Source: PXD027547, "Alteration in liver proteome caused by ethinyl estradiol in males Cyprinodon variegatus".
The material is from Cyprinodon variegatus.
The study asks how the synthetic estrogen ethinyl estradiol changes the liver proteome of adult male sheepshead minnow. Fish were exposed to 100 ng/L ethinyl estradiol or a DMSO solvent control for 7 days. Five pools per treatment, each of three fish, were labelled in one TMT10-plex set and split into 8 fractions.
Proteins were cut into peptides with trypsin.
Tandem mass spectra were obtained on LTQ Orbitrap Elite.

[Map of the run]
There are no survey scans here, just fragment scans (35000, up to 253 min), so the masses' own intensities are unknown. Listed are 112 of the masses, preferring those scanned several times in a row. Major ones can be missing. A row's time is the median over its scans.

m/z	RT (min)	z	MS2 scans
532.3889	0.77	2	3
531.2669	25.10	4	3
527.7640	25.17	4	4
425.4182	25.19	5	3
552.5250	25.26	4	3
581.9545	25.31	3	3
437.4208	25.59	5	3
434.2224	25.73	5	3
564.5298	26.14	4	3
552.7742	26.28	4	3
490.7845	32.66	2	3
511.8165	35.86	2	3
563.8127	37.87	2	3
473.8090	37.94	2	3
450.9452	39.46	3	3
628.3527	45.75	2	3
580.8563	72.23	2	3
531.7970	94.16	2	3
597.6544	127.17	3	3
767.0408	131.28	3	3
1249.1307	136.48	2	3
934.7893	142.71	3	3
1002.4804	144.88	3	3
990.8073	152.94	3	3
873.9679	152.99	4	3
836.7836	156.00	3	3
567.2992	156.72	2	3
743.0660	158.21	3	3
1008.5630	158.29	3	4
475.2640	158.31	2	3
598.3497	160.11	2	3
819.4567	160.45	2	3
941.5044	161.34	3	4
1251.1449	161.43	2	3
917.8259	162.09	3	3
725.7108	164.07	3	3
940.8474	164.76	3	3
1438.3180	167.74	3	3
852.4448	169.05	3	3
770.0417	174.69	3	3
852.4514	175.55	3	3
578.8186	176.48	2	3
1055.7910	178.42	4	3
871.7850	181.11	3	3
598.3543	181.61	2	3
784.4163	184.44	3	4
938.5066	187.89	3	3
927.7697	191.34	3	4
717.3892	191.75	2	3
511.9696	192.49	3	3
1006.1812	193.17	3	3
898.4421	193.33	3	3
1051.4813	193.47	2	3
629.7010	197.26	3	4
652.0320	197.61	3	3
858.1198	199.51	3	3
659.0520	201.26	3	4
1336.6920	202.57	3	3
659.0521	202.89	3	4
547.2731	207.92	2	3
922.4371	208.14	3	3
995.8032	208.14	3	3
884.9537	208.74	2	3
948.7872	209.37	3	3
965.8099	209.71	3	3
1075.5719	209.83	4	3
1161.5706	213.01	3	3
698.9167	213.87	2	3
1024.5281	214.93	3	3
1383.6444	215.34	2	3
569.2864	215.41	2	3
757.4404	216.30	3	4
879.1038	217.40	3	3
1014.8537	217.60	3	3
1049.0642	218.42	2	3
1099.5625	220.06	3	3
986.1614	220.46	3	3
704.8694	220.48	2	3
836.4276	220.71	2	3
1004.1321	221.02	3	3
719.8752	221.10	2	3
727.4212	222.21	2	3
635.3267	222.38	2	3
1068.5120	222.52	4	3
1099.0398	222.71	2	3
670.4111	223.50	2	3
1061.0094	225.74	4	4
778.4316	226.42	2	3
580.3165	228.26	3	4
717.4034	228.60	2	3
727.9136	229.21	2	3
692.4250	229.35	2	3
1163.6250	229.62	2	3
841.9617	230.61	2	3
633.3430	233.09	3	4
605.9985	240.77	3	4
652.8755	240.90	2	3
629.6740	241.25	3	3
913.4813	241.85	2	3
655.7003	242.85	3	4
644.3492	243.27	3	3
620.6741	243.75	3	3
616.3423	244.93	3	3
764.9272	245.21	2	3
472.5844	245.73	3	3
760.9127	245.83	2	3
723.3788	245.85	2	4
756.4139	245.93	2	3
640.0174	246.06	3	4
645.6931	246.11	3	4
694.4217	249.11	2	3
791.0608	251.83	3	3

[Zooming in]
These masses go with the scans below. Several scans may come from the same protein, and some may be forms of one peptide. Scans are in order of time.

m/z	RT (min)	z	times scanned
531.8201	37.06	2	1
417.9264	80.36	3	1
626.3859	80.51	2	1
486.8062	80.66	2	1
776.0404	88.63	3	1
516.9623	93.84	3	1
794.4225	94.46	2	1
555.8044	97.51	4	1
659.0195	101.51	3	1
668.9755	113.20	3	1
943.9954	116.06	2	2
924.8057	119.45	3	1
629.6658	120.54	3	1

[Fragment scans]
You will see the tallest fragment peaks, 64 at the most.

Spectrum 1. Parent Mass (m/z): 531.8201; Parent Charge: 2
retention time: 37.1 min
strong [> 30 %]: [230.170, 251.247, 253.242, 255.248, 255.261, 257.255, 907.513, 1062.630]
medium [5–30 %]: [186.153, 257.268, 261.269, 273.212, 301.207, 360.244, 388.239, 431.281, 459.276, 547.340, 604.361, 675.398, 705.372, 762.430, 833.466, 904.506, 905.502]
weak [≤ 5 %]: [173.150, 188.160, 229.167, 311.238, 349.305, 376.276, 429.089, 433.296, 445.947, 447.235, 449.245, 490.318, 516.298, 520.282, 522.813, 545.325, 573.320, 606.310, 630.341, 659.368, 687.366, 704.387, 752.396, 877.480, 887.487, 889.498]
Fragment assignments: {"y1": 376.276, "y2": 433.296, "y3": 490.318, "y4": 547.340, "y5": 604.361, "y6": 675.398, "y7": 762.430, "b1": 301.207, "b2": 388.239, "b3": 459.276, "b4": 516.298, "b5": 573.320, "b6": 630.341, "b7": 687.366, "a1": 273.212, "a2": 360.244, "a3": 431.281, "a5": 545.325, "a7": 659.368, "p-H2O^2": 522.813, "p": 1062.630, "cleaved tag": 230.170}
Peptide: [TMT6plex]-ASAGGGGK[TMT6plex]
Match confidence: 99%
Alternatives: none found
Protein: Propionyl-CoA carboxylase alpha chain, mitochondrial (A0A3Q2E016)

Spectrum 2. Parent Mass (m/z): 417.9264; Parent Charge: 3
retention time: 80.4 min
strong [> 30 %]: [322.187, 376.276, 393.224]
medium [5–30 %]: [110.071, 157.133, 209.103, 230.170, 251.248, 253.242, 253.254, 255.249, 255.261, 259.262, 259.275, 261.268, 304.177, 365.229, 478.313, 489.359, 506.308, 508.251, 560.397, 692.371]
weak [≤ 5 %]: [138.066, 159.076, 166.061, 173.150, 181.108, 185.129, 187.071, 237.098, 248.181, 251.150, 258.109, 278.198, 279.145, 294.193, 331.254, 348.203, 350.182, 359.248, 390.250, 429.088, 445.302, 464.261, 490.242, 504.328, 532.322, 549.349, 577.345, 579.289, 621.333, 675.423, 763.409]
Fragment assignments: {"y1": 376.276, "y2": 489.359, "y3": 560.397, "y4": 675.423, "b2": 185.129, "b3": 322.187, "b4": 393.224, "b5": 506.308, "b6": 577.345, "b7": 692.371, "b8": 763.409, "y1-NH3": 359.248, "b3-H2O": 304.177, "a2": 157.133, "a3": 294.193, "a4": 365.229, "a5": 478.313, "a6": 549.349, "internal-AD-CO": 159.076, "internal-HA-CO": 181.108, "internal-AD": 187.071, "internal-HA": 209.103, "internal-LH": 251.150, "internal-ADA": 258.109, "immonium H": 110.071, "cleaved tag": 230.170}
Peptide: ALHALADALK[TMT6plex]
Match confidence: 99%
Alternatives: none found
Protein: Alanine--glyoxylate aminotransferase (A0A3Q2FHK7)

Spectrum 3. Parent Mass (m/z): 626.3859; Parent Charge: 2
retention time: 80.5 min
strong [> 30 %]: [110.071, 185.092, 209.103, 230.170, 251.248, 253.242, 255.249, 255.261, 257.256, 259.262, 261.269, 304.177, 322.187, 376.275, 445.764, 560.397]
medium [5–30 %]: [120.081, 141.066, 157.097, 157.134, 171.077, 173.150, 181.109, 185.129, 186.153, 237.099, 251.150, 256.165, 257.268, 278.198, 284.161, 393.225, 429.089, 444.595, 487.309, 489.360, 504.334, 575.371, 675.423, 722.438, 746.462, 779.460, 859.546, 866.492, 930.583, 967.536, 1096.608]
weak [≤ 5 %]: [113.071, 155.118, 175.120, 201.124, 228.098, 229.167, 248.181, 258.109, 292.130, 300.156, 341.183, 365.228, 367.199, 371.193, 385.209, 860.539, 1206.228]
The same neutral mass as scan 2, in a different charge state and at about the same time. Shared peaks include scan 2's b2, b3, b4, y1, y2, y3 and y4.
Fragment assignments: {"y1": 376.275, "y2": 489.360, "y3": 560.397, "y4": 675.423, "y5": 746.462, "y6": 859.546, "y7": 930.583, "b2": 185.129, "b3": 322.187, "b4": 393.225, "b3-H2O": 304.177, "a2": 157.134, "a4": 365.228, "internal-ALA": 256.165, "internal-ADA": 258.109, "internal-LAD": 300.156, "internal-ALAD": 371.193, "immonium H": 110.071, "cleaved tag": 230.170}
Peptide: ALHALADALK[TMT6plex]
Match confidence: 99%
Alternatives: none found
Protein: Alanine--glyoxylate aminotransferase (A0A3Q2FHK7)

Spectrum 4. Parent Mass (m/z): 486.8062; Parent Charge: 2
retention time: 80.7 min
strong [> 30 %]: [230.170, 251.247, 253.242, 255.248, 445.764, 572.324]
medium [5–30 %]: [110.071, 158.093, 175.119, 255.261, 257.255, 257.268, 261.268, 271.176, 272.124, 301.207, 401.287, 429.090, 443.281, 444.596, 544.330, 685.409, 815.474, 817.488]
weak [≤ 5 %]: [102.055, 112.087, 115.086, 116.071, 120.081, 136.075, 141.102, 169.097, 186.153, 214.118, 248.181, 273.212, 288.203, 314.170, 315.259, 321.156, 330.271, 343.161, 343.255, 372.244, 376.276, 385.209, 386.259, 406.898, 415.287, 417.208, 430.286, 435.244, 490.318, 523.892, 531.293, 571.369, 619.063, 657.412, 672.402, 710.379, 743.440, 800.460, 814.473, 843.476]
Fragment assignments: {"y1": 175.119, "y2": 288.203, "y3": 401.287, "y6": 672.402, "b1": 301.207, "b2": 372.244, "b3": 443.281, "b4": 572.324, "b5": 685.409, "y1-NH3": 158.093, "y2-NH3": 271.176, "a1": 273.212, "a3": 415.287, "a4": 544.330, "a5": 657.412, "internal-AAE": 272.124, "internal-AEL": 314.170, "internal-AAEL": 385.209, "immonium E": 102.055, "immonium R-NH3": 112.087, "cleaved tag": 230.170}
Peptide: [TMT6plex]-AAAELLR
Match confidence: 40%
Alternatives: [TMT6plex]-AAAEILR (confidence 40%)
Leucine and isoleucine cannot be told apart here.
Protein: Leukocyte receptor cluster member 9 (A0A3Q2CLP0), if the peptide is right

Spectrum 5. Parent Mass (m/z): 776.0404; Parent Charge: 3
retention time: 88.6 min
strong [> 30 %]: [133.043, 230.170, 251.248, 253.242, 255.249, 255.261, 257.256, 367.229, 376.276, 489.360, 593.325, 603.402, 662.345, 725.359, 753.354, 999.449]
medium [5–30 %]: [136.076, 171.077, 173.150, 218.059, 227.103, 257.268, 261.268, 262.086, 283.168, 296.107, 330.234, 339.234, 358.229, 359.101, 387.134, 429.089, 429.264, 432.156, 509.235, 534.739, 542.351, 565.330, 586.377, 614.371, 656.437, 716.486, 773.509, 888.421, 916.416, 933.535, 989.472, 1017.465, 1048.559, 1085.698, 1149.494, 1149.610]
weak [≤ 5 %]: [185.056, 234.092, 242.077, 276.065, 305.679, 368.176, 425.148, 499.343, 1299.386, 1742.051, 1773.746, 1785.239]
Fragment assignments: {"y1": 376.276, "y2": 489.360, "y3": 603.402, "y4": 716.486, "y5": 773.509, "y6": 933.535, "y7": 1048.559, "y8": 1149.610, "b1": 367.229, "b3": 593.325, "b4": 753.354, "b5": 916.416, "b6": 1017.465, "b6^2": 509.235, "y3-NH3": 586.377, "b4-H2O^2": 368.176, "b6-H2O": 999.449, "a1": 339.234, "a3": 565.330, "a4": 725.359, "a5": 888.421, "a6": 989.472, "internal-C[Carbamidomethyl]G": 218.059, "internal-PE": 227.103, "internal-TC[Carbamidomethyl]-CO": 234.092, "internal-TC[Carbamidomethyl]": 262.086, "internal-DC[Carbamidomethyl]": 276.065, "internal-PEC[Carbamidomethyl]": 387.134, "internal-C[Carbamidomethyl]YT": 425.148, "immonium C(cam)": 133.043, "immonium Y": 136.076, "cleaved tag": 230.170}
Peptide: [TMT6plex]-HPEC[Carbamidomethyl]YTC[Carbamidomethyl]TDC[Carbamidomethyl]GLNLK[TMT6plex]
Match confidence: 99%
Alternatives: none found
Protein: PDZ and LIM domain protein 2 (A0A3Q2EGC1)

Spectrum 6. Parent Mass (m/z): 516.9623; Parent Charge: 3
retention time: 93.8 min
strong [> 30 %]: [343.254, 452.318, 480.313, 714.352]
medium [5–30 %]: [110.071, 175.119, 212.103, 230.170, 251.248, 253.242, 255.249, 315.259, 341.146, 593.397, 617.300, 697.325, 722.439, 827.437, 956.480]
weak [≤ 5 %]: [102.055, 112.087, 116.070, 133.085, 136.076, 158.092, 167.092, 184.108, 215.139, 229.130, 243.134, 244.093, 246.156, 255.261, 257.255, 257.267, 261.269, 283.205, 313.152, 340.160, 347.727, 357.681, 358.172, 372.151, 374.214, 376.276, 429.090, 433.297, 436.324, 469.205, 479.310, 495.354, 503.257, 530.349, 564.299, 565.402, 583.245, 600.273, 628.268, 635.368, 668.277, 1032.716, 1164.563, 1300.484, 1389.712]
Fragment assignments: {"y1": 175.119, "y2": 246.156, "y3": 374.214, "y4": 503.257, "y5": 617.300, "y6": 714.352, "y6^2": 357.681, "y7": 827.437, "y8": 956.480, "b1": 343.254, "b2": 480.313, "b3": 593.397, "b4": 722.439, "y1-NH3": 158.092, "y2-NH3": 229.130, "y5-NH3": 600.273, "y6-NH3": 697.325, "a1": 315.259, "a2": 452.318, "a3": 565.402, "internal-PN-CO": 184.108, "internal-PN": 212.103, "internal-IE-CO": 215.139, "internal-IE": 243.134, "internal-NE": 244.093, "internal-PNE": 341.146, "internal-NEQ": 372.151, "internal-PNEQ": 469.205, "immonium E": 102.055, "immonium H": 110.071, "immonium R-NH3": 112.087, "cleaved tag": 230.170}
Peptide: [TMT6plex]-IHIELPNEQAR
Match confidence: 99%
Alternatives: none found
Protein: 26S proteasome regulatory subunit 10B (A0A3Q2GMW3)

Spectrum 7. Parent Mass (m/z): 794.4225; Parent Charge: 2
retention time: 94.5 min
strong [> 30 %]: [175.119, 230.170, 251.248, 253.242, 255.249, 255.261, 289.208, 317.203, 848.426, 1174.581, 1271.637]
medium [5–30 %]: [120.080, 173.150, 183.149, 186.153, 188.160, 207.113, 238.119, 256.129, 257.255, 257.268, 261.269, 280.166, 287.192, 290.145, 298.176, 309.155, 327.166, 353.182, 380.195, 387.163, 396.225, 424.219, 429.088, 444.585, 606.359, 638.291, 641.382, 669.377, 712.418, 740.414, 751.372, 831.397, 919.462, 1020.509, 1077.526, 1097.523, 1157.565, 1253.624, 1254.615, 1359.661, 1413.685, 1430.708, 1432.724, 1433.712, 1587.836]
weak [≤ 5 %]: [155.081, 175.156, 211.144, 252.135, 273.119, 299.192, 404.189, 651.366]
Fragment assignments: {"y1": 175.119, "y2": 290.145, "y3": 404.189, "y5": 638.291, "y6": 751.372, "y7": 848.426, "y8": 919.462, "y9": 1020.509, "y10": 1077.526, "y11": 1174.581, "y12": 1271.637, "b1": 317.203, "b5": 669.377, "b6": 740.414, "y2-NH3": 273.119, "y3-NH3": 387.163, "y7-NH3": 831.397, "y11-NH3": 1157.565, "y12-H2O": 1253.624, "y12-NH3": 1254.615, "b5-H2O": 651.366, "a1": 289.208, "a5": 641.382, "a6": 712.418, "p": 1587.836, "internal-PGT-H2O": 238.119, "internal-PPG": 252.135, "internal-PGT": 256.129, "internal-PIS-H2O": 280.166, "internal-PIS": 298.176, "internal-PGTA": 327.166, "internal-PPGT": 353.182, "internal-PPGTA": 424.219, "immonium F": 120.080, "cleaved tag": 230.170}
Peptide: [TMT6plex]-SPPGTAPISFNDR
Match confidence: 99%
Alternatives: none found
Protein: Alanine--glyoxylate aminotransferase (A0A3Q2FHK7)

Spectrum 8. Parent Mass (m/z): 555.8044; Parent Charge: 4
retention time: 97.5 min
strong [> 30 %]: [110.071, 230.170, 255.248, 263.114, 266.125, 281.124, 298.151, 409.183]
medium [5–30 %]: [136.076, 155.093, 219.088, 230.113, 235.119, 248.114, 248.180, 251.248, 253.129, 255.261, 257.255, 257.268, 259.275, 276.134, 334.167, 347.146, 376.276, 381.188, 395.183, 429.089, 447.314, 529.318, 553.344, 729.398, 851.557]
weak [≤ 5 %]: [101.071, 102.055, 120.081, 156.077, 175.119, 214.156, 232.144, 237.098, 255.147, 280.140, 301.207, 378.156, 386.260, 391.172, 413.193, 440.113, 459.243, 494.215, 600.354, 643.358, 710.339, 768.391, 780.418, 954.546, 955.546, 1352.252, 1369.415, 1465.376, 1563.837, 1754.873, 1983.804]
Fragment assignments: -
Peptide: no reliable match

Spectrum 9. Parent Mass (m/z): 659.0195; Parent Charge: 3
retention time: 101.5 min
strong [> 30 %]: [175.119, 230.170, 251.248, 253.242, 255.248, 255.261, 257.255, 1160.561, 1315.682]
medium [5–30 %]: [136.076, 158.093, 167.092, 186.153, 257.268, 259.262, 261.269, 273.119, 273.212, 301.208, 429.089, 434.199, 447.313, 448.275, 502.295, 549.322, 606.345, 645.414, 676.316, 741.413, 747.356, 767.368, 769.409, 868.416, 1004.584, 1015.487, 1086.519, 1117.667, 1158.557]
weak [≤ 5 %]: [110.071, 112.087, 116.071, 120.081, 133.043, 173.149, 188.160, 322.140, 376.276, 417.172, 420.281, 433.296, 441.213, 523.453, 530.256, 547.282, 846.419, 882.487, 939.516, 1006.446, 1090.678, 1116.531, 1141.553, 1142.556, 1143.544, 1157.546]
Fragment assignments: {"y1": 376.276, "y2": 447.313, "y4": 645.414, "b3": 547.282, "b4": 676.316, "b5": 747.356, "b6": 846.419, "b7": 1006.446, "immonium C(cam)": 133.043, "cleaved tag": 230.170}
Peptide: [TMT6plex]-MADEAVC[Carbamidomethyl]VGPAPTAK[TMT6plex]
Match confidence: 60%
Alternatives: none found
Protein: Propionyl-CoA carboxylase alpha chain, mitochondrial (A0A3Q2E016), if the peptide is right
Further peaks fit a co-eluting peptide: [TMT6plex]-AFTGYLGSDR, charge 2, m/z 658.35; its peaks: y1 175.119, y4 434.199, b2 448.275, b3 549.322, b4 606.345, y7 767.368, b5 769.409, y8 868.416, b6 882.487, b7 939.516, y9 1015.487

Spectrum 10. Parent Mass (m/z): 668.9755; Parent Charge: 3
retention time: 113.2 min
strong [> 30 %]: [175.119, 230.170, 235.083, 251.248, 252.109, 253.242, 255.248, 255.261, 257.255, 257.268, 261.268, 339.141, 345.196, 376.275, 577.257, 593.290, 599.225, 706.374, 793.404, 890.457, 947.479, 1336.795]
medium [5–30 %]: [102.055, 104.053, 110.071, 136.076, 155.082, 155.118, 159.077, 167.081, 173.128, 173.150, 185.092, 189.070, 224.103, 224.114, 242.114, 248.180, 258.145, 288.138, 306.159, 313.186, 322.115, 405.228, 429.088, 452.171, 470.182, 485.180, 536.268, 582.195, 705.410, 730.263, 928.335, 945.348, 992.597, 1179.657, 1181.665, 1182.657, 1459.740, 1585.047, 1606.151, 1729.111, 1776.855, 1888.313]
Fragment assignments: {"y1": 175.119, "y2": 306.159, "y3": 405.228, "y4": 536.268, "y5": 593.290, "y6": 706.374, "y7": 793.404, "y8": 890.457, "y9": 947.479, "b2": 252.109, "b3": 339.141, "b4": 470.182, "b5": 599.225, "b6": 730.263, "b9": 945.348, "b2-NH3": 235.083, "b3-NH3": 322.115, "b4-H2O": 452.171, "b5-NH3": 582.195, "b9-NH3": 928.335, "a2": 224.114, "internal-GP": 155.082, "internal-TG": 159.077, "internal-PS-H2O": 167.081, "internal-PS": 185.092, "internal-GM": 189.070, "internal-GPS-H2O": 224.103, "internal-GPS": 242.114, "internal-SIG": 258.145, "internal-GMV": 288.138, "internal-HSME": 485.180, "immonium E": 102.055, "immonium M": 104.053, "immonium H": 110.071}
Peptide: NHSMEMTGGLGPSIGMVMR
Match confidence: 99%
Alternatives: none found
Protein: Alanine--glyoxylate aminotransferase (A0A3Q2FHK7)

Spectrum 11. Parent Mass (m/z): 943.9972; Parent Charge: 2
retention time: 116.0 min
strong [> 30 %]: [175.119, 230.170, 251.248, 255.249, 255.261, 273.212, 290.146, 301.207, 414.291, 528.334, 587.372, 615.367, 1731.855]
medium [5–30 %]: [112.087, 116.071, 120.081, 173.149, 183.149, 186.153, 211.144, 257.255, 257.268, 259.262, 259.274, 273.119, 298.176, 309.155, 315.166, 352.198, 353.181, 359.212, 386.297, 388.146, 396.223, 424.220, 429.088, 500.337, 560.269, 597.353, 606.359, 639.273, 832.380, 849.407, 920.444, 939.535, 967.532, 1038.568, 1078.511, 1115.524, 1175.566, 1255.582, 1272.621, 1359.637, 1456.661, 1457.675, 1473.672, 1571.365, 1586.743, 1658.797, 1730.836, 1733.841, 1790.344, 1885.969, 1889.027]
Fragment assignments: {"y1": 175.119, "y2": 290.146, "y5": 639.273, "y7": 849.407, "y8": 920.444, "y10": 1078.511, "y11": 1175.566, "y12": 1272.621, "y13": 1359.637, "b1": 301.207, "b2": 414.291, "b3": 528.334, "b4": 615.367, "b8": 967.532, "b9": 1038.568, "y2-NH3": 273.119, "y3-NH3": 388.146, "y7-NH3": 832.380, "y12-NH3": 1255.582, "y14-NH3": 1456.661, "b4-H2O": 597.353, "a1": 273.212, "a2": 386.297, "a3": 500.337, "a4": 587.372, "internal-PI-CO": 183.149, "internal-PI": 211.144, "internal-PIS": 298.176, "internal-LNS": 315.166, "internal-PPGT": 353.181, "internal-PPGTA": 424.220, "internal-PISFN[Deamidated]": 560.269, "immonium R-NH3": 112.087, "immonium F": 120.081, "cleaved tag": 230.170}
Peptide: [TMT6plex]-ALNSPPGTAPISFN[Deamidated]DR
Match confidence: 99%
Alternatives: none found
Protein: Alanine--glyoxylate aminotransferase (A0A3Q2FHK7)

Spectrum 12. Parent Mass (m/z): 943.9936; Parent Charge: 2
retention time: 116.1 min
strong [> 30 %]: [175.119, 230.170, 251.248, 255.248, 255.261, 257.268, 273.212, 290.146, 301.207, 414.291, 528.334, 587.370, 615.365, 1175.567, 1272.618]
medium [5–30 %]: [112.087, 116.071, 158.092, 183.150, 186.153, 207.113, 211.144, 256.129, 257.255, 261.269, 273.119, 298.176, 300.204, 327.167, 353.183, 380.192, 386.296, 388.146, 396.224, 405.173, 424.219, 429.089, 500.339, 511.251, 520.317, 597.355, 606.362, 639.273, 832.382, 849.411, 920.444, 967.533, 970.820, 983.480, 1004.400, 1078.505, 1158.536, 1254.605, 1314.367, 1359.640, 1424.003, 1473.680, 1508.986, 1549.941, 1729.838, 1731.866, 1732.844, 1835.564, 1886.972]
The same precursor as scan 11 and at about the same time. Shared peaks include scan 11's b8, y1, y2, y5, y7, y8, y11 and y12.
Fragment assignments: {"y1": 175.119, "y2": 290.146, "y3": 405.173, "y5": 639.273, "y7": 849.411, "y8": 920.444, "y9^2": 511.251, "y11": 1175.567, "y12": 1272.618, "b1": 301.207, "b2": 414.291, "b3": 528.334, "b4": 615.365, "b8": 967.533, "y1-NH3": 158.092, "y2-NH3": 273.119, "y3-NH3": 388.146, "y7-NH3": 832.382, "y11-NH3": 1158.536, "y12-H2O": 1254.605, "b4-H2O": 597.355, "a1": 273.212, "a2": 386.296, "a3": 500.339, "a4": 587.370, "p": 1886.972, "internal-PI-CO": 183.150, "internal-PI": 211.144, "internal-PGT": 256.129, "internal-PIS": 298.176, "internal-PGTA": 327.167, "internal-PPGT": 353.183, "internal-PPGTA": 424.219, "immonium R-NH3": 112.087, "cleaved tag": 230.170}
Peptide: [TMT6plex]-ALNSPPGTAPISFN[Deamidated]DR
Match confidence: 99%
Alternatives: none found
Protein: Alanine--glyoxylate aminotransferase (A0A3Q2FHK7)

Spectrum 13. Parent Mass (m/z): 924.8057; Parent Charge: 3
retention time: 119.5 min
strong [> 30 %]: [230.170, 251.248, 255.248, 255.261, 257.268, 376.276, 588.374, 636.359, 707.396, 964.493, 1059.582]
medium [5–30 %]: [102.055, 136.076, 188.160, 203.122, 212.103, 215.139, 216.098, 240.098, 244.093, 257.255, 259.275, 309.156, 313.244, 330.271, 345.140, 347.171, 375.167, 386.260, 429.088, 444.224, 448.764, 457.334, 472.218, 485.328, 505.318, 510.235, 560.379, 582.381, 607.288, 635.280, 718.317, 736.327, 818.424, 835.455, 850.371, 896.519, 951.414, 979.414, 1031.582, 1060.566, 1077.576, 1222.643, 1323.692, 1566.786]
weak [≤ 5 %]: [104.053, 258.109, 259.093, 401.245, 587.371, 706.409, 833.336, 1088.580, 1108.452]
Fragment assignments: {"y1": 376.276, "y2": 505.318, "y3": 636.359, "y4": 707.396, "y5": 835.455, "y6": 964.493, "y7": 1077.576, "b3": 588.374, "b7": 896.519, "b7^2": 448.764, "b8": 1059.582, "b9": 1222.643, "b10": 1323.692, "b12": 1566.786, "y5-NH3": 818.424, "y7-NH3": 1060.566, "a2": 203.122, "a3": 560.379, "internal-PGG": 212.103, "internal-TN": 216.098, "internal-EQ-H2O": 240.098, "internal-NE": 244.093, "internal-EQ": 258.109, "internal-EE": 259.093, "internal-PPGG": 309.156, "internal-TNE": 345.140, "internal-PGGY": 375.167, "internal-VK[TMT6plex]": 457.334, "internal-PPGGY": 472.218, "internal-PPGGYY": 635.280, "immonium E": 102.055, "immonium M": 104.053, "immonium Y": 136.076, "cleaved tag": 230.170}
Peptide: MVK[TMT6plex]PPGGYYTNEEIEQAMEK[TMT6plex]
Match confidence: 99%
Alternatives: none found
Protein: Alanine--glyoxylate aminotransferase (A0A3Q2FHK7)

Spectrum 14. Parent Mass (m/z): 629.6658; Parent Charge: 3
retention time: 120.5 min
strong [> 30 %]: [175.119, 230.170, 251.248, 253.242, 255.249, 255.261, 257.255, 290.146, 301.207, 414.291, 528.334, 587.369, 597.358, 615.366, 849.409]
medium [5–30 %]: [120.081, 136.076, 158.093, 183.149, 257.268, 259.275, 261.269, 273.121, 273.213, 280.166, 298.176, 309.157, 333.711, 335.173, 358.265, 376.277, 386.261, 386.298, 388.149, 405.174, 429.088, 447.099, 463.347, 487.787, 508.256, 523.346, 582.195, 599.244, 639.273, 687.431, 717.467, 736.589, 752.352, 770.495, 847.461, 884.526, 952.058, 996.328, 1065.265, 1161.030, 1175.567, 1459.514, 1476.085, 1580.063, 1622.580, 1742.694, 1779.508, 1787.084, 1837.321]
Same neutral mass as scan 12, in a different charge state, but 4 min later. Shared peaks include that scan's b3, b4, y1, y2, y3, y5, y7 and y11.
Fragment assignments: {"y1": 175.119, "y2": 290.146, "y3": 405.174, "y5": 639.273, "y6": 752.352, "y7": 849.409, "y11": 1175.567, "b1": 301.207, "b2": 414.291, "b3": 528.334, "b4": 615.366, "y1-NH3": 158.093, "y2-NH3": 273.121, "y3-NH3": 388.149, "b4-H2O": 597.358, "a1": 273.213, "a2": 386.298, "a4": 587.369, "internal-PIS-H2O": 280.166, "internal-PIS": 298.176, "immonium F": 120.081, "cleaved tag": 230.170}
Peptide: [TMT6plex]-ALNSPPGTAPISFN[Deamidated]DR
Match confidence: 99%
Alternatives: none found
Protein: Alanine--glyoxylate aminotransferase (A0A3Q2FHK7)

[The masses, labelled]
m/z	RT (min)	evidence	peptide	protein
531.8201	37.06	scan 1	[TMT6plex]-ASAGGGGK[TMT6plex]	Propionyl-CoA carboxylase alpha chain, mitochondrial (A0A3Q2E016)
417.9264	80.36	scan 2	ALHALADALK[TMT6plex]	Alanine--glyoxylate aminotransferase (A0A3Q2FHK7)
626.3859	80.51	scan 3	ALHALADALK[TMT6plex]	Alanine--glyoxylate aminotransferase (A0A3Q2FHK7)
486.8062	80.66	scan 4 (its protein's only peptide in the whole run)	[TMT6plex]-AAAELLR (only a guess)	Leukocyte receptor cluster member 9 (A0A3Q2CLP0), if the peptide is right (rests on one peptide)
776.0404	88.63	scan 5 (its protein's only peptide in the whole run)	[TMT6plex]-HPEC[Carbamidomethyl]YTC[Carbamidomethyl]TDC[Carbamidomethyl]GLNLK[TMT6plex]	PDZ and LIM domain protein 2 (A0A3Q2EGC1) (rests on one peptide)
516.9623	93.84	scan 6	[TMT6plex]-IHIELPNEQAR	26S proteasome regulatory subunit 10B (A0A3Q2GMW3)
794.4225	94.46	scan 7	[TMT6plex]-SPPGTAPISFNDR	Alanine--glyoxylate aminotransferase (A0A3Q2FHK7)
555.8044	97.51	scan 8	no label	-
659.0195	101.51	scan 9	[TMT6plex]-MADEAVC[Carbamidomethyl]VGPAPTAK[TMT6plex] (uncertain)	Propionyl-CoA carboxylase alpha chain, mitochondrial (A0A3Q2E016), if the peptide is right
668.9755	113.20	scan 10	NHSMEMTGGLGPSIGMVMR	Alanine--glyoxylate aminotransferase (A0A3Q2FHK7)
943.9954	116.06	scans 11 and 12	[TMT6plex]-ALNSPPGTAPISFN[Deamidated]DR	Alanine--glyoxylate aminotransferase (A0A3Q2FHK7)
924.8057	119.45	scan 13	MVK[TMT6plex]PPGGYYTNEEIEQAMEK[TMT6plex]	Alanine--glyoxylate aminotransferase (A0A3Q2FHK7)
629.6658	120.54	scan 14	[TMT6plex]-ALNSPPGTAPISFN[Deamidated]DR	Alanine--glyoxylate aminotransferase (A0A3Q2FHK7)

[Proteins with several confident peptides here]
- Scans 2, 3, 7, 10, 11, 12, 13 and 14: 5 peptides of Alanine--glyoxylate aminotransferase (A0A3Q2FHK7). These scans cover residues 162-181, 246-261, 379-397 and 413-422 of its 429 residues.